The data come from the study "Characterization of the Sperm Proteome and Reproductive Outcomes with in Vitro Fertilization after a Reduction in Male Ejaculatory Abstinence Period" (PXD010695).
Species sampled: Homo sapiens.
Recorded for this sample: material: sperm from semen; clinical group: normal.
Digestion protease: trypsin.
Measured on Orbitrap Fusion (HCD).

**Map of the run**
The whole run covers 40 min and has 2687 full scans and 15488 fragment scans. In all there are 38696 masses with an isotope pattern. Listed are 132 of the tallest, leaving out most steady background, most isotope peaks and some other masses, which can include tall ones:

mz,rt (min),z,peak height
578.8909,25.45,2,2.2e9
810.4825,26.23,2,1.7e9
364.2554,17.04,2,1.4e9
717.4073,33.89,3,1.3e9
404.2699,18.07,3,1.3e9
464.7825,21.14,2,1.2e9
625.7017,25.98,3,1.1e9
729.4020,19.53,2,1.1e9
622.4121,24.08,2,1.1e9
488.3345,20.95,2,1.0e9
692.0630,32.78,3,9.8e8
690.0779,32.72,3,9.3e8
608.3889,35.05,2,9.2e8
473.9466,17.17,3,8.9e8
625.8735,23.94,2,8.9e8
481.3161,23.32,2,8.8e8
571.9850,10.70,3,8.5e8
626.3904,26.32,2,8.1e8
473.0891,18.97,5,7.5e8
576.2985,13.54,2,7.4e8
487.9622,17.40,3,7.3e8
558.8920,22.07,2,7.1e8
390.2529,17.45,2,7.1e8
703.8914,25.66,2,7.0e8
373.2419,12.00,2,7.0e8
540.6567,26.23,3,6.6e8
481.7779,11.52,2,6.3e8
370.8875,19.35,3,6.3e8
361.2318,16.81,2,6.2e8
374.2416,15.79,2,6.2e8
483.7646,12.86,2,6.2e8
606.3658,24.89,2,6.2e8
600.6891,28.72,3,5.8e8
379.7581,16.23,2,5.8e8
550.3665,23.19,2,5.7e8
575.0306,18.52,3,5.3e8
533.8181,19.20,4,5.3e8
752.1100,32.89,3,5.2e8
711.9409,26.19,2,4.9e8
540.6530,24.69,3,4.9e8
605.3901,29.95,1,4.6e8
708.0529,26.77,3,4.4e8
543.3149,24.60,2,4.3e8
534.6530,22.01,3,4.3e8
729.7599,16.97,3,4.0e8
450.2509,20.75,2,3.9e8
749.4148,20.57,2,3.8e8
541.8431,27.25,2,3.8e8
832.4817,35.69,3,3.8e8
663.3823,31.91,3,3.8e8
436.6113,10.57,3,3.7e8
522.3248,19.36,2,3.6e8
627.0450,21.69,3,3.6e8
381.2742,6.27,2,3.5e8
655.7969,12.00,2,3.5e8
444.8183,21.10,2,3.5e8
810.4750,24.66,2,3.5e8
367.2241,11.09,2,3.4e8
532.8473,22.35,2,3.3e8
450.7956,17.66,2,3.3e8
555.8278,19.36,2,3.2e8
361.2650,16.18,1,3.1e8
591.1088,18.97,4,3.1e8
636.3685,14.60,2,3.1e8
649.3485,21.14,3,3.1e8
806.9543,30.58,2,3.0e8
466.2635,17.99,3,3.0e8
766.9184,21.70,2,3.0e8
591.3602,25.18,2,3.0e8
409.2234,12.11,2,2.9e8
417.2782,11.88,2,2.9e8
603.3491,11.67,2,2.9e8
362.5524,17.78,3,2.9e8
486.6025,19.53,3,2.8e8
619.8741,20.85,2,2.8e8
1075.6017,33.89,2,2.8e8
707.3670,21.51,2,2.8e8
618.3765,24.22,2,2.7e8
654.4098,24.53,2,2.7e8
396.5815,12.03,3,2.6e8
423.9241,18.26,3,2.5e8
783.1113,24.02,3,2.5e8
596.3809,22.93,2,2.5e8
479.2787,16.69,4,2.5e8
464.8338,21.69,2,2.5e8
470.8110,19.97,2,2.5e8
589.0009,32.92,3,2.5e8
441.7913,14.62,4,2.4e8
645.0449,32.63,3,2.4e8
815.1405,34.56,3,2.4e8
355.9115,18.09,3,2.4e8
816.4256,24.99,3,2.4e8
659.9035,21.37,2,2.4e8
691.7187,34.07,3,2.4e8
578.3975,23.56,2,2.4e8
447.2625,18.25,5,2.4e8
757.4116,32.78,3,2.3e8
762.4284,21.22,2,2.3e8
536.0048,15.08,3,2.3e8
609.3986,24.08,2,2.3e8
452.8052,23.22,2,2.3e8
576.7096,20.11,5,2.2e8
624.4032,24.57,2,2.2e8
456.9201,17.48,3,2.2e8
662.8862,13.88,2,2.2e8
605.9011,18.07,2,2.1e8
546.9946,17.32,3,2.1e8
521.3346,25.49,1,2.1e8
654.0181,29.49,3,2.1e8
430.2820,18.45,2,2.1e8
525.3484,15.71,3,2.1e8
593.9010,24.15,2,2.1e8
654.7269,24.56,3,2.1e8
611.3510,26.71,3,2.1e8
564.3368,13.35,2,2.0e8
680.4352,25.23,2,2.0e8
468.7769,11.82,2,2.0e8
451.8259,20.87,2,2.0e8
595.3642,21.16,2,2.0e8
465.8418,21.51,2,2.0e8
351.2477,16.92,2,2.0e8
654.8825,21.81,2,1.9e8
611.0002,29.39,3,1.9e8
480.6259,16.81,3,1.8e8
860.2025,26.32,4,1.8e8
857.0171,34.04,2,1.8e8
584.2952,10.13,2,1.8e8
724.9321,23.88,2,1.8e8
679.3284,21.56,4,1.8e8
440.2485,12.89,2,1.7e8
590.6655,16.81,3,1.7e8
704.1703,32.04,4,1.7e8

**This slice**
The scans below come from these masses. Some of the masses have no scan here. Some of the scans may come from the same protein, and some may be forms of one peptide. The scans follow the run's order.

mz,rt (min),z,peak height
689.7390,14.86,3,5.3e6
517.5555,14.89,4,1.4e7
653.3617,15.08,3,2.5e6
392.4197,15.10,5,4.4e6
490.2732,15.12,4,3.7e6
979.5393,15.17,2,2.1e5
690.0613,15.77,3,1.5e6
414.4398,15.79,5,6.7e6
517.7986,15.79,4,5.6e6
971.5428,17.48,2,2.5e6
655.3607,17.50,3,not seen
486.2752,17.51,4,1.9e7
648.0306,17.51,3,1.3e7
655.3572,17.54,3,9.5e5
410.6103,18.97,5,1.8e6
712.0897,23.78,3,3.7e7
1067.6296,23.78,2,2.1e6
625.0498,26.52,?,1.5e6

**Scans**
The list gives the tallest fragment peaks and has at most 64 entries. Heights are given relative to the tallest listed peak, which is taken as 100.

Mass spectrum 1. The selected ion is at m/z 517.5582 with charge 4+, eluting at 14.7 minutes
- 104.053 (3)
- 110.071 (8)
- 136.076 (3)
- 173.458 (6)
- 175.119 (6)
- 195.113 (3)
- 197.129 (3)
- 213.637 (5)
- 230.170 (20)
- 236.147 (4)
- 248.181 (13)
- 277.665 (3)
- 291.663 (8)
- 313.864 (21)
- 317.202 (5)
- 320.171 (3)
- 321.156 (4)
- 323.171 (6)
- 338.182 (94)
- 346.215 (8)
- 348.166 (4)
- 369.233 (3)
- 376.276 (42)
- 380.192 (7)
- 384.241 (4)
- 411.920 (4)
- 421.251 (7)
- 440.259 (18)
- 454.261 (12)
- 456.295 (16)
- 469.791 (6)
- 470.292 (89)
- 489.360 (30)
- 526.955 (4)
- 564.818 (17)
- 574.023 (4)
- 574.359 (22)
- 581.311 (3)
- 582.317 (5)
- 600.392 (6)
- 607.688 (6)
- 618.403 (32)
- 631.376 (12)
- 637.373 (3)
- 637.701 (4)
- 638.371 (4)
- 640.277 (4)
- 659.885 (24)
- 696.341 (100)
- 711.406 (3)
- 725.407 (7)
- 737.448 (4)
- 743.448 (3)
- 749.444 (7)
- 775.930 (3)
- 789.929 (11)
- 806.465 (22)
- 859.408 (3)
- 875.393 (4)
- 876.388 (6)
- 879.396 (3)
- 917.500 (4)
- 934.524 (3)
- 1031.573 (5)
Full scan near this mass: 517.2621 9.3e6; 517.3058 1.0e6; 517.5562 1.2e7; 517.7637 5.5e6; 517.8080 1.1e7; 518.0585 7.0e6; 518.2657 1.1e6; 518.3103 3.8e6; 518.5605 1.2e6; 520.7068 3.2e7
Match: (+229.16)-SHQK(+229.16)PPQGMEIK(+229.16) 0.99
Peak labels:
imm M: 104.05
imm H: 110.07
internal-PP: 195.11
cleaved tag: 230.17
b3(2+): 291.66
b4(3+): 313.86
b1: 317.20
internal-PPQ: 323.17
b5(3+): 346.22
y1: 376.28
internal-PPQG: 380.19
b7(3+): 421.25
b8(3+): 440.26
b2: 454.26
b4(2+): 470.29
y2: 489.36
b10(3+): 526.96
y8(2+): 564.82
b3: 582.32
y3-18: 600.39
y3: 618.40
b7(2+): 631.38
internal-PPQGME: 640.28
b8(2+): 659.89
b9(2+): 725.41
y9(2+): 743.45
y4: 749.44
b10(2+): 789.93
y5: 806.47
y6-17: 917.50
y6: 934.52
y7: 1031.57

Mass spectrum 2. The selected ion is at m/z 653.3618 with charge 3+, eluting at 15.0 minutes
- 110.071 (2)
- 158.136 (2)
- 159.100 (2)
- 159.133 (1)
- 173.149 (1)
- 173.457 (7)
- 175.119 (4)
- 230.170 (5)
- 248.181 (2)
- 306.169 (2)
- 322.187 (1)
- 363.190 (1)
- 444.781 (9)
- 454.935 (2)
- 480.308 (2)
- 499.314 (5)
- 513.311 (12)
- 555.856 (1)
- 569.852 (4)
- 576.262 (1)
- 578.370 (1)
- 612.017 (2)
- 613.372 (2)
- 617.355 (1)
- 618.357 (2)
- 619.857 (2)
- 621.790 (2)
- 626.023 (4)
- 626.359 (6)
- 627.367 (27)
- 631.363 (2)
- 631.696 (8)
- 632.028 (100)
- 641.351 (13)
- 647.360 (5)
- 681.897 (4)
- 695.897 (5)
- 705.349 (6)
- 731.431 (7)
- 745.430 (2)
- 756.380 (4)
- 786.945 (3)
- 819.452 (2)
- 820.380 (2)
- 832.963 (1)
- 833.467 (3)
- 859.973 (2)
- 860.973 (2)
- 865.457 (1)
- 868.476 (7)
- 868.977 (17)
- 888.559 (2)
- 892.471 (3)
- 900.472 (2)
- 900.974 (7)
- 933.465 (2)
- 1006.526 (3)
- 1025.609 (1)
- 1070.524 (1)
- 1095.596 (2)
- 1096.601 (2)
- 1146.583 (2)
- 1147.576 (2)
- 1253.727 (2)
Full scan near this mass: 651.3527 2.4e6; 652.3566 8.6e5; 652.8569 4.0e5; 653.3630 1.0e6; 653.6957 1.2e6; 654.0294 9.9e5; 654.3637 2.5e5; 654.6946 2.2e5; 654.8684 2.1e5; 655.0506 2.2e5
Match: (+229.16)-TK(+229.16)AEHLDHVM(+15.99)FR 0.99
Peak labels:
imm H: 110.07
y1: 175.12
cleaved tag: 230.17
y2: 322.19
b4(2+): 444.78
b5(2+): 513.31
b6(2+): 569.85
b7-18(2+): 618.36
b7(2+): 627.37
precursor-64(3+): 632.03
y5-64: 641.35
precursor-18(3+): 647.36
b8(2+): 695.90
y5: 705.35
b9(2+): 745.43
y6-64: 756.38
y6: 820.38
b4: 888.56
b11(2+): 892.47
y7: 933.47
y8-64: 1006.53
b5: 1025.61
y8: 1070.52
b7: 1253.73

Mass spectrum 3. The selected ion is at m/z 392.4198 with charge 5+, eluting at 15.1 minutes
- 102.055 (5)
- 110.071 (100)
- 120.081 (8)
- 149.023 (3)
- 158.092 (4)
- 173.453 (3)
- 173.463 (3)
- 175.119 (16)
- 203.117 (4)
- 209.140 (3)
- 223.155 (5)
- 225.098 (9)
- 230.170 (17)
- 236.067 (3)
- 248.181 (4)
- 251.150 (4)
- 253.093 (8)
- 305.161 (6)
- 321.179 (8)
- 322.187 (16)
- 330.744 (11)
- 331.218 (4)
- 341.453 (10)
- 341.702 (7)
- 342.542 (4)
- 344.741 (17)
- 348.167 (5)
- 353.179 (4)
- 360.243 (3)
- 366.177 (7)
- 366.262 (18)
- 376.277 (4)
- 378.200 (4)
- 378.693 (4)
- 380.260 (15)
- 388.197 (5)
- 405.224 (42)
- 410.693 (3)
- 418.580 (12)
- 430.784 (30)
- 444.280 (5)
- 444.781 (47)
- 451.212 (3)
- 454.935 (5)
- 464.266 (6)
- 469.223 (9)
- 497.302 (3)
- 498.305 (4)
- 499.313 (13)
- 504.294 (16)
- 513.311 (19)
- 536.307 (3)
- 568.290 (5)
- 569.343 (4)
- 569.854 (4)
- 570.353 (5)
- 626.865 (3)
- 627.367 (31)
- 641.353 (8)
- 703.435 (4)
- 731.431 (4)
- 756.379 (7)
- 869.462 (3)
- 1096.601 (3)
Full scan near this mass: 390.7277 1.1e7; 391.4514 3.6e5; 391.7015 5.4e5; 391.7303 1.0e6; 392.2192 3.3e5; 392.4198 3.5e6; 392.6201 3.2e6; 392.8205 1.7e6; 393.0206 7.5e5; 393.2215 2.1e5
Same neutral mass as scan 2, at another charge and at about the same time. Shared peaks include that scan's b4(2+), b5(2+), b6(2+), b7(2+), y1 and y2.
Match: (+229.16)-TK(+229.16)AEHLDHVM(+15.99)FR 0.99
Peak labels:
imm E: 102.06
imm H: 110.07
imm F: 120.08
y1-17: 158.09
y1: 175.12
internal-HL-28: 223.16
internal-DH-28: 225.10
cleaved tag: 230.17
internal-HL: 251.15
internal-DH: 253.09
y2-17: 305.16
y5-64(2+): 321.18
y2: 322.19
b1: 331.22
b5(3+): 342.54
b2(2+): 344.74
y5(2+): 353.18
internal-HLD: 366.18
y6-64(2+): 378.69
b3(2+): 380.26
y3-64: 405.22
y6(2+): 410.69
b7(3+): 418.58
b4(2+): 444.78
y3-18: 451.21
b8(3+): 464.27
y3: 469.22
y4-64: 504.29
b5(2+): 513.31
y4: 568.29
b6(2+): 569.85
b6(2+) 13C: 570.35
b7(2+): 627.37
y5-64: 641.35
y6-64: 756.38
y7-64: 869.46

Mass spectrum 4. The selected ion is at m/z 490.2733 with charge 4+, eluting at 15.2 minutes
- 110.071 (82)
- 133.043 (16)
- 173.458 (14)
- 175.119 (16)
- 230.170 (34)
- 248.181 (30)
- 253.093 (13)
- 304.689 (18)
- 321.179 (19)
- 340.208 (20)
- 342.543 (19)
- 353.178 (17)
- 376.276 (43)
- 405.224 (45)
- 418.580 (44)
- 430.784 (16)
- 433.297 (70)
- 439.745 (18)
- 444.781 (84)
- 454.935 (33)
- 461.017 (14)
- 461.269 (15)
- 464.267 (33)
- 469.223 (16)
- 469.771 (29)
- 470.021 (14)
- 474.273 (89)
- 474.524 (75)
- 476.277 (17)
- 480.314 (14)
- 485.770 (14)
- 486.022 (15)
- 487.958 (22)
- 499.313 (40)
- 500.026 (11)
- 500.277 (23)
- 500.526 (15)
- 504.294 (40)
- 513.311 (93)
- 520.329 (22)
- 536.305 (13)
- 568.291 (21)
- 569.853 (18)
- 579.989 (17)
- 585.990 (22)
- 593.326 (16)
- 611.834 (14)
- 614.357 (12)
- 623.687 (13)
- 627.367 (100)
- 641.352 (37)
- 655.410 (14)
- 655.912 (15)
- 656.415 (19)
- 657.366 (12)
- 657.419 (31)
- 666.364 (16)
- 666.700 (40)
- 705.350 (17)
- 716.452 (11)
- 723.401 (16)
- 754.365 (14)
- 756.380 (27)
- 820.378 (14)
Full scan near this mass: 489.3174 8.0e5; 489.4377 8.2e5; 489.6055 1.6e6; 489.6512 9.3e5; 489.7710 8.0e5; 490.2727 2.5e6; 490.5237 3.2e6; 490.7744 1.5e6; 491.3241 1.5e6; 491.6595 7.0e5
Same neutral mass as scan 2, at another charge and at about the same time. The peaks in common include scan 2's b4(2+), b5(2+), b6(2+), b7(2+), y1, y5 and y6.
Match: (+229.16)-TK(+229.16)AEHLDHVM(+15.99)FR 0.99
Peak labels:
imm H: 110.07
y1: 175.12
cleaved tag: 230.17
y5-64(2+): 321.18
b5(3+): 342.54
y5(2+): 353.18
y3-64: 405.22
b7(3+): 418.58
b4(2+): 444.78
b8(3+): 464.27
y3: 469.22
precursor-64(4+): 474.27
precursor-64(4+) 13C: 474.52
precursor-18(4+): 485.77
precursor-18(4+) 13C: 486.02
y4-64: 504.29
b5(2+): 513.31
y4: 568.29
b6(2+): 569.85
b7(2+): 627.37
y5-64: 641.35
y5: 705.35
y6-64: 756.38
y6: 820.38

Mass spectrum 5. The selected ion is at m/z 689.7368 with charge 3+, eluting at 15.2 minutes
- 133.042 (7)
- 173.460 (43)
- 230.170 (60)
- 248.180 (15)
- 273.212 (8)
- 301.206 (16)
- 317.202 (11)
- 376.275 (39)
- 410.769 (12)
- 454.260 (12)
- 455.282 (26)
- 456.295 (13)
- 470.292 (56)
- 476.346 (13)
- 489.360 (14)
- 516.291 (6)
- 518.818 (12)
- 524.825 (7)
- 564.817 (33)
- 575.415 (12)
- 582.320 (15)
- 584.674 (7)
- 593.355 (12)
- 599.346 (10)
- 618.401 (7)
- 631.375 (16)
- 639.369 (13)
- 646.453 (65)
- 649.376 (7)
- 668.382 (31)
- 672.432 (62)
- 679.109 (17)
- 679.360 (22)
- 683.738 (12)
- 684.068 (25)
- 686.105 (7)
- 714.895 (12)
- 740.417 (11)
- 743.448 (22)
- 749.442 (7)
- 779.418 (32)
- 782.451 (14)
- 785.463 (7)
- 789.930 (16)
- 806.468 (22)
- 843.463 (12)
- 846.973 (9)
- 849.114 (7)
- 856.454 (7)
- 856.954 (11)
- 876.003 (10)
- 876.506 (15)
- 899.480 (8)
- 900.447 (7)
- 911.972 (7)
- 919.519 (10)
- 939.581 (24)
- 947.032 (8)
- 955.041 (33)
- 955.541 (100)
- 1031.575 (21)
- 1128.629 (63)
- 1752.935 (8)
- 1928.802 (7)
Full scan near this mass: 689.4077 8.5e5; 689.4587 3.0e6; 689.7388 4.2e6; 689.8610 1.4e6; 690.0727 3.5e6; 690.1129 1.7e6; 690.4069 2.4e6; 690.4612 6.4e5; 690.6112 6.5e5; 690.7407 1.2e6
Same neutral mass as scan 1, in a different charge state and at about the same time. The peaks in common include that scan's y1, y2, y3, y4, y5, y7, y8(2+) and y9(2+).
Match: (+229.16)-SHQK(+229.16)PPQGMEIK(+229.16) 0.99
Peak labels:
cleaved tag: 230.17
b1: 317.20
y1: 376.28
b2: 454.26
b4(2+): 470.29
y2: 489.36
y7(2+): 516.29
b5(2+): 518.82
y8(2+): 564.82
b3: 582.32
y3: 618.40
b7(2+): 631.38
precursor-18(3+): 683.74
precursor-17(3+): 684.07
y9(2+): 743.45
y4: 749.44
b10(2+): 789.93
y5: 806.47
y11(2+): 876.00
y11(2+) 13C: 876.51
b4: 939.58
y7: 1031.58
y8: 1128.63

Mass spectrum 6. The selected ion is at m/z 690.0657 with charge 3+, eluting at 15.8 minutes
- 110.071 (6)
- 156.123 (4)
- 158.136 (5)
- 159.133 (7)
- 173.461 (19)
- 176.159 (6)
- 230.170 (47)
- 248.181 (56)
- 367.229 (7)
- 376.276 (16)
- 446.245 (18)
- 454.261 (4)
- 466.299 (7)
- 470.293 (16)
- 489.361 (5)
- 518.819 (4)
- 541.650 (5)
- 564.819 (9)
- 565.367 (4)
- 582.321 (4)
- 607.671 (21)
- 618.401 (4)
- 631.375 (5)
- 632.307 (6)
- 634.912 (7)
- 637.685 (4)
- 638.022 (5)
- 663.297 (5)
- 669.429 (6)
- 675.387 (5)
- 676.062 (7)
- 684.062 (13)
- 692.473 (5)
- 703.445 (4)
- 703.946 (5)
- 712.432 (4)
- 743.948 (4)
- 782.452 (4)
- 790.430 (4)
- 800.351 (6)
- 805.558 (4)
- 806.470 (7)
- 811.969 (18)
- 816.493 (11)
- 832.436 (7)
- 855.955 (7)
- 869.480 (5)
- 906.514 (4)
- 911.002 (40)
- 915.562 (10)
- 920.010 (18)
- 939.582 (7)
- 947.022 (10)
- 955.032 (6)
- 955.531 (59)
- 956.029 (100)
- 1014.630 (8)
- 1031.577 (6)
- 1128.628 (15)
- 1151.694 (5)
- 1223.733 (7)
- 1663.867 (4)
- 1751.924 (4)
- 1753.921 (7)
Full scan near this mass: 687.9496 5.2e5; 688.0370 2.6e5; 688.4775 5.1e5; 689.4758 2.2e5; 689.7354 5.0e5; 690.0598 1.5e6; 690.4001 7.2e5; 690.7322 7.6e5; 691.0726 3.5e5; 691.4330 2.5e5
Match: (+229.16)-SHQK(+229.16)PPQGMEIK(+229.16) isolated at M+1 0.85
Peak labels:
imm H: 110.07
cleaved tag: 230.17
y1: 376.28
b2: 454.26
b4(2+): 470.29
y2: 489.36
b5(2+): 518.82
y8(2+): 564.82
b3: 582.32
y3: 618.40
b7(2+): 631.38
precursor-17(3+): 684.06
y5: 806.47
b4: 939.58
y7: 1031.58
y8: 1128.63

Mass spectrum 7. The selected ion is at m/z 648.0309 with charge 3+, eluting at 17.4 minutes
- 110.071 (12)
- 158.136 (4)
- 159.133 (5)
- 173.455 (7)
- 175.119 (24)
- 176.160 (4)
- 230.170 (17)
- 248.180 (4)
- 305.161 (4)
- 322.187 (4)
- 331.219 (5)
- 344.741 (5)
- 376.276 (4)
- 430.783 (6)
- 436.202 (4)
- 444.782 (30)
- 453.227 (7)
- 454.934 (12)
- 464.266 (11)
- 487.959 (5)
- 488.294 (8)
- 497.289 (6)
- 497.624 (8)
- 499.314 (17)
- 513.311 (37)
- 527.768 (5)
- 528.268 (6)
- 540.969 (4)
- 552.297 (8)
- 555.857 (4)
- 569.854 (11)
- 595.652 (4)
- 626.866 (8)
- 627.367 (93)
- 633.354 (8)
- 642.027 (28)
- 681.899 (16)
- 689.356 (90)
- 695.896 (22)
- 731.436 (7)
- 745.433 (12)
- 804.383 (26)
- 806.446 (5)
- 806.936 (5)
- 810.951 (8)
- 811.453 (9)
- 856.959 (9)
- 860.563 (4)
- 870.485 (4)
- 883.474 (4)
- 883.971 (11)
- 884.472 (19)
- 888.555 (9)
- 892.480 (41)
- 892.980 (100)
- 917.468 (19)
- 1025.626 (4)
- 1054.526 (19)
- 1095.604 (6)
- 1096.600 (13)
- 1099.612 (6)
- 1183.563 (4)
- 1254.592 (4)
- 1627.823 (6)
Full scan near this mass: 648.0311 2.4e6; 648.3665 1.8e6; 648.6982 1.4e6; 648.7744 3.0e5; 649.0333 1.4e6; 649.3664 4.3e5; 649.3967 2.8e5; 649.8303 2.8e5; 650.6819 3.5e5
Relative to scan 3, this peptide measures about 15.99 Da lighter. The peaks in common include scan 3's b1, b2(2+), b4(2+), b5(2+), b6(2+), b7(2+), y1 and y2. Moved by the same mass: scan 3's y3 to 453.23, y4 to 552.30.
Match: (+229.16)-TK(+229.16)AEHLDHVMFR 0.99
Peak labels:
imm H: 110.07
y1: 175.12
cleaved tag: 230.17
y2-17: 305.16
y2: 322.19
b1: 331.22
b2(2+): 344.74
y3-17: 436.20
b4(2+): 444.78
y3: 453.23
b5(2+): 513.31
y8(2+): 527.77
y8(2+) 13C: 528.27
y4: 552.30
b6(2+): 569.85
b7(2+): 627.37
precursor-18(3+): 642.03
y5: 689.36
b8(2+): 695.90
b9(2+): 745.43
y6: 804.38
b10(2+): 810.95
b10(2+) 13C: 811.45
a4: 860.56
b4: 888.56
y7: 917.47
y8: 1054.53
y9: 1183.56

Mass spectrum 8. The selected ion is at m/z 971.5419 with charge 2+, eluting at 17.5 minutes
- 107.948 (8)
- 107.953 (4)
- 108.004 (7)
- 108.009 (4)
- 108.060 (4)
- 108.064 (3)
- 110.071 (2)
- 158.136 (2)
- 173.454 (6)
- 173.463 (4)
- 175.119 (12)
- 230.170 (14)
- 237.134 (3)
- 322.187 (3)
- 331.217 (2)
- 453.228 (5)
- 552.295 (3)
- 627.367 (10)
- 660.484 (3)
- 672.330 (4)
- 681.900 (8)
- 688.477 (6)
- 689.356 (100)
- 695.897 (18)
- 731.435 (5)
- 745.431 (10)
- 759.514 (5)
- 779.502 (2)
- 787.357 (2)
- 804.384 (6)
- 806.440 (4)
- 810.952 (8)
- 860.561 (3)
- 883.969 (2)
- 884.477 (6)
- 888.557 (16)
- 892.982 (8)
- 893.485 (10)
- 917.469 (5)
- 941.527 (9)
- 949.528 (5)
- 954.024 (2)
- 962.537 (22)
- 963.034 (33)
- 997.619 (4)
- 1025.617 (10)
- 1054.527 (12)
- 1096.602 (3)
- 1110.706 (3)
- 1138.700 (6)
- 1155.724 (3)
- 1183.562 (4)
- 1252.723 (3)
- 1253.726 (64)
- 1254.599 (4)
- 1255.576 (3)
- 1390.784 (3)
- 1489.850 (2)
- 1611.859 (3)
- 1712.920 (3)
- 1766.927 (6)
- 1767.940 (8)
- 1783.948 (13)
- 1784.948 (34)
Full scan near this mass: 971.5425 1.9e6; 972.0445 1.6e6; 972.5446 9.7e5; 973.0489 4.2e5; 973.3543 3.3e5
Same neutral mass as scan 7, at another charge and at about the same time. Recurring here: that scan's y2, y3, y4, y5, y6, y7, y8 and y9.
Match: (+229.16)-TK(+229.16)AEHLDHVMFR 0.99
Peak labels:
imm H: 110.07
y1: 175.12
cleaved tag: 230.17
internal-HV: 237.13
y2: 322.19
b1: 331.22
y3: 453.23
y4: 552.30
b7(2+): 627.37
a2: 660.48
y5-17: 672.33
b2: 688.48
y5: 689.36
b8(2+): 695.90
b9(2+): 745.43
b3: 759.51
y6-17: 787.36
y6: 804.38
y11(2+): 806.44
b10(2+): 810.95
a4: 860.56
b11(2+): 884.48
b4: 888.56
y7: 917.47
precursor-18(2+): 962.54
precursor-17(2+): 963.03
a5: 997.62
b5: 1025.62
y8: 1054.53
a6: 1110.71
b6: 1138.70
y9: 1183.56
b7: 1253.73
y10: 1254.60
b8: 1390.78
b9: 1489.85
y11: 1611.86

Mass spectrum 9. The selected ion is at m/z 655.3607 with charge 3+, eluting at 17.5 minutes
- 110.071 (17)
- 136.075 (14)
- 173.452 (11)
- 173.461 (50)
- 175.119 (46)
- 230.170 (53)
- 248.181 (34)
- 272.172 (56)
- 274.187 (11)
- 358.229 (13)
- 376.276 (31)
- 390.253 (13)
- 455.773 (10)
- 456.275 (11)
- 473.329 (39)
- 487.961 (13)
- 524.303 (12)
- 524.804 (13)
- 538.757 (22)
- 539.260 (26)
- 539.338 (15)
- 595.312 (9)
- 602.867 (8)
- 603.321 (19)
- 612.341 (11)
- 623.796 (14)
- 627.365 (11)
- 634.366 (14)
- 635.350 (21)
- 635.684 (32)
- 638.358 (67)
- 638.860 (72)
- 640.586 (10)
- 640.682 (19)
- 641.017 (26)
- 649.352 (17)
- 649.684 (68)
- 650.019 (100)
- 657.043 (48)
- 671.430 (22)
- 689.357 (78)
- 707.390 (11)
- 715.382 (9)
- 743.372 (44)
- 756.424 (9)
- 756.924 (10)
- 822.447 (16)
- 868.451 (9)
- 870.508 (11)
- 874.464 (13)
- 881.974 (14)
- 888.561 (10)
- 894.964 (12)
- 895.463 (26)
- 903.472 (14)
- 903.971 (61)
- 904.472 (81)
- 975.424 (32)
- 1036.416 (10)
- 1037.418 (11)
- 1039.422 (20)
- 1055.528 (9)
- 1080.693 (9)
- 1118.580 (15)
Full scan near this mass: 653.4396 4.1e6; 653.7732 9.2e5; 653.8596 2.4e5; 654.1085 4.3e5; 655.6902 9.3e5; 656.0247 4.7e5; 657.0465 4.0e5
Match: (+229.16)-TK(+229.16)AEHLDHVMFR and a sodium ion in place of a proton (+21.982 Da), position not fixed by the fragments 0.15; else (+229.16)-QPC(+57.02)QPPPVC(+57.02)PTPK(+229.16) 0.05
Peak labels, taking the likeliest candidate:
imm H: 110.07
y1: 175.12
cleaved tag: 230.17
b4(2+): 455.77
b4(2+) 13C: 456.28
b5(2+): 524.30
b5(2+) 13C: 524.80
b7(2+): 638.36
b7(2+) 13C: 638.86
precursor-18(3+): 649.35
precursor-17(3+): 649.68
precursor-17(3+) 13C: 650.02
y5: 689.36
b9(2+): 756.42
b9(2+) 13C: 756.92

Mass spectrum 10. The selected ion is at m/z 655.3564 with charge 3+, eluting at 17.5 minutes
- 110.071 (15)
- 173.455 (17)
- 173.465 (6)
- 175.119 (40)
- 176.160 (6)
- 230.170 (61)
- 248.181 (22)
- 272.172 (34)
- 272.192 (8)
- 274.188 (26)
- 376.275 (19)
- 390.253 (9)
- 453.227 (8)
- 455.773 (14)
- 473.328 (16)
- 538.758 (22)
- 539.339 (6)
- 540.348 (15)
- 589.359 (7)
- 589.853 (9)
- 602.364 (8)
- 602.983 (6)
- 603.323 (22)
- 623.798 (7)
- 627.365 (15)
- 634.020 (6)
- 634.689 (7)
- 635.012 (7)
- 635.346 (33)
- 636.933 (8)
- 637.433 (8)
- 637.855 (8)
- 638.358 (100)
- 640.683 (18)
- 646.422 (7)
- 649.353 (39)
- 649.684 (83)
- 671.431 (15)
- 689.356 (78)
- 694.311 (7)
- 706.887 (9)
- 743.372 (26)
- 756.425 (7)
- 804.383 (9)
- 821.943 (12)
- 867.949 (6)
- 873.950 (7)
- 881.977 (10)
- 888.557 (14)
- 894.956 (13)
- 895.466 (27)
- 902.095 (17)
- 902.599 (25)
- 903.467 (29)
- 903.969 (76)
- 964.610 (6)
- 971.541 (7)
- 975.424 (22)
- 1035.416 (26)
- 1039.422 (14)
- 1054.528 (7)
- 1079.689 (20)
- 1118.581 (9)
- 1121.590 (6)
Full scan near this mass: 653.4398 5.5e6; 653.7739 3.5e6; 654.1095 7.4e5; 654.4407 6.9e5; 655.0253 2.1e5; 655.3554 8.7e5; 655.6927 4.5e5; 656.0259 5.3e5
Against scan 7, this peptide measures about 21.98 Da heavier. The peaks in common include scan 7's y1, y3, y5, y6 and y8. Moved by the same mass, divided by the ion's charge: scan 7's b4(2+) to 455.77, b7(2+) to 638.36, b8(2+) to 706.89, b9(2+) to 756.43, b10(2+) to 821.94.
Match: (+229.16)-TK(+229.16)AEHLDHVMFR with a sodium ion in place of a proton (+21.982 Da) (unlocalised) 0.90
Peak labels:
imm H: 110.07
y1: 175.12
cleaved tag: 230.17
y3: 453.23
b4(2+): 455.77
b7(2+): 638.36
precursor-18(3+): 649.35
precursor-17(3+): 649.68
y5: 689.36
b8(2+): 706.89
b9(2+): 756.43
y6: 804.38
b10(2+): 821.94
y8: 1054.53

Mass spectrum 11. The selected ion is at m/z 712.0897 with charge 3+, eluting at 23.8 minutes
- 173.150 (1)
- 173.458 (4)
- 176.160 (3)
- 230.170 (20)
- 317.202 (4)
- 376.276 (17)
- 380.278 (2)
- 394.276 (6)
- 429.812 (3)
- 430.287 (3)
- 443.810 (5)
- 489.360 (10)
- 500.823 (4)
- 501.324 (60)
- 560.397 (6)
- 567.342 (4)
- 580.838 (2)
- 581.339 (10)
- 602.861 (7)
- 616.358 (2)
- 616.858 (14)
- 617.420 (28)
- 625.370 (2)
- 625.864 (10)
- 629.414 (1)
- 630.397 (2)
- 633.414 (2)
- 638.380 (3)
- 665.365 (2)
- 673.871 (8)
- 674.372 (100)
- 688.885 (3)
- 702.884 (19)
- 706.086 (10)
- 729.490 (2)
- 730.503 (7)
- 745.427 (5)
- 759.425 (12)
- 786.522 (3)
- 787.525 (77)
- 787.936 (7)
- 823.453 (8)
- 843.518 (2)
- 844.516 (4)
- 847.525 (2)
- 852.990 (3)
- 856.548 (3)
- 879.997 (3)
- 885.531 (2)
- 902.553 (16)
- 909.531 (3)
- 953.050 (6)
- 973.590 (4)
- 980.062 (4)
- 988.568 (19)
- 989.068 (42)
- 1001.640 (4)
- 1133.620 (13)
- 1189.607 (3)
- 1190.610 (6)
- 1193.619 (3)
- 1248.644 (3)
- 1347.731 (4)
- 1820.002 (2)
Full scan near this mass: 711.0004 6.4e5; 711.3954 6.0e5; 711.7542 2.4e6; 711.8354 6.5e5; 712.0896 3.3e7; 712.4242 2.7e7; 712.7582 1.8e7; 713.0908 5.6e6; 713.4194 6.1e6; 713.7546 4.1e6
Match: (+229.16)-SLK(+229.16)VDC(+57.02)AN(+0.98)GIGALK(+229.16) 0.98
Peak labels:
cleaved tag: 230.17
b1: 317.20
y1: 376.28
b3(2+): 394.28
b2: 430.29
b4(2+): 443.81
y2: 489.36
b5(2+): 501.32
y3: 560.40
b6(2+): 581.34
b7(2+): 616.86
y4: 617.42
b8-18(2+): 665.37
b8(2+): 674.37
b9(2+): 702.88
precursor-18(3+): 706.09
y5: 730.50
b10(2+): 759.43
y6: 787.53
b11(2+): 787.94
b12(2+): 823.45
y12(2+): 852.99
b13(2+): 880.00
y7-17: 885.53
y7: 902.55
y13(2+): 909.53
y8: 973.59
b5: 1001.64
y9: 1133.62
y10: 1248.64
b8: 1347.73

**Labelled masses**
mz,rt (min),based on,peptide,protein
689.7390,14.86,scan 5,(+229.16)-SHQK(+229.16)PPQGMEIK(+229.16),PGM3
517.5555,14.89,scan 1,(+229.16)-SHQK(+229.16)PPQGMEIK(+229.16),PGM3
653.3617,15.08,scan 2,(+229.16)-TK(+229.16)AEHLDHVM(+15.99)FR,PGM3
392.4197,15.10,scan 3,(+229.16)-TK(+229.16)AEHLDHVM(+15.99)FR,PGM3
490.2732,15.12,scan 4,(+229.16)-TK(+229.16)AEHLDHVM(+15.99)FR,PGM3
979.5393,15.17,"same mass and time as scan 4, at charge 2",(+229.16)-TK(+229.16)AEHLDHVM(+15.99)FR,PGM3
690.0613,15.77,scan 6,(+229.16)-SHQK(+229.16)PPQGMEIK(+229.16) isolated at M+1,PGM3
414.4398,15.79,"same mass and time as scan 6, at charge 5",(+229.16)-SHQK(+229.16)PPQGMEIK(+229.16) isolated at M+1,PGM3
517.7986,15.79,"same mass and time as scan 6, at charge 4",(+229.16)-SHQK(+229.16)PPQGMEIK(+229.16) isolated at M+1,PGM3
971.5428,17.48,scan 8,(+229.16)-TK(+229.16)AEHLDHVMFR,PGM3
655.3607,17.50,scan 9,"(+229.16)-TK(+229.16)AEHLDHVMFR and a sodium ion in place of a proton (+21.982 Da), position not fixed by the fragments (only a guess)","PGM3, if the peptide is right"
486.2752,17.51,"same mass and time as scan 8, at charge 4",(+229.16)-TK(+229.16)AEHLDHVMFR,PGM3
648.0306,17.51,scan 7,(+229.16)-TK(+229.16)AEHLDHVMFR,PGM3
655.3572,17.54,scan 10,"(+229.16)-TK(+229.16)AEHLDHVMFR and a sodium ion in place of a proton (+21.982 Da), position not fixed by the fragments",PGM3
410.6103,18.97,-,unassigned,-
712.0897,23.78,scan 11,(+229.16)-SLK(+229.16)VDC(+57.02)AN(+0.98)GIGALK(+229.16),PGM3
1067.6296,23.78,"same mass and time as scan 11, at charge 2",(+229.16)-SLK(+229.16)VDC(+57.02)AN(+0.98)GIGALK(+229.16),PGM3
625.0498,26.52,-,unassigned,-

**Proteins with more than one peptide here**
- Scans 1, 2, 3, 4, 5, 6, 7, 8, 10 and 11: 3 peptides of Phosphoacetylglucosamine mutase (PGM3, O95394). These scans cover residues 30-41, 207-220 and 256-267 of its 542 residues. Scan 9 may belong here too.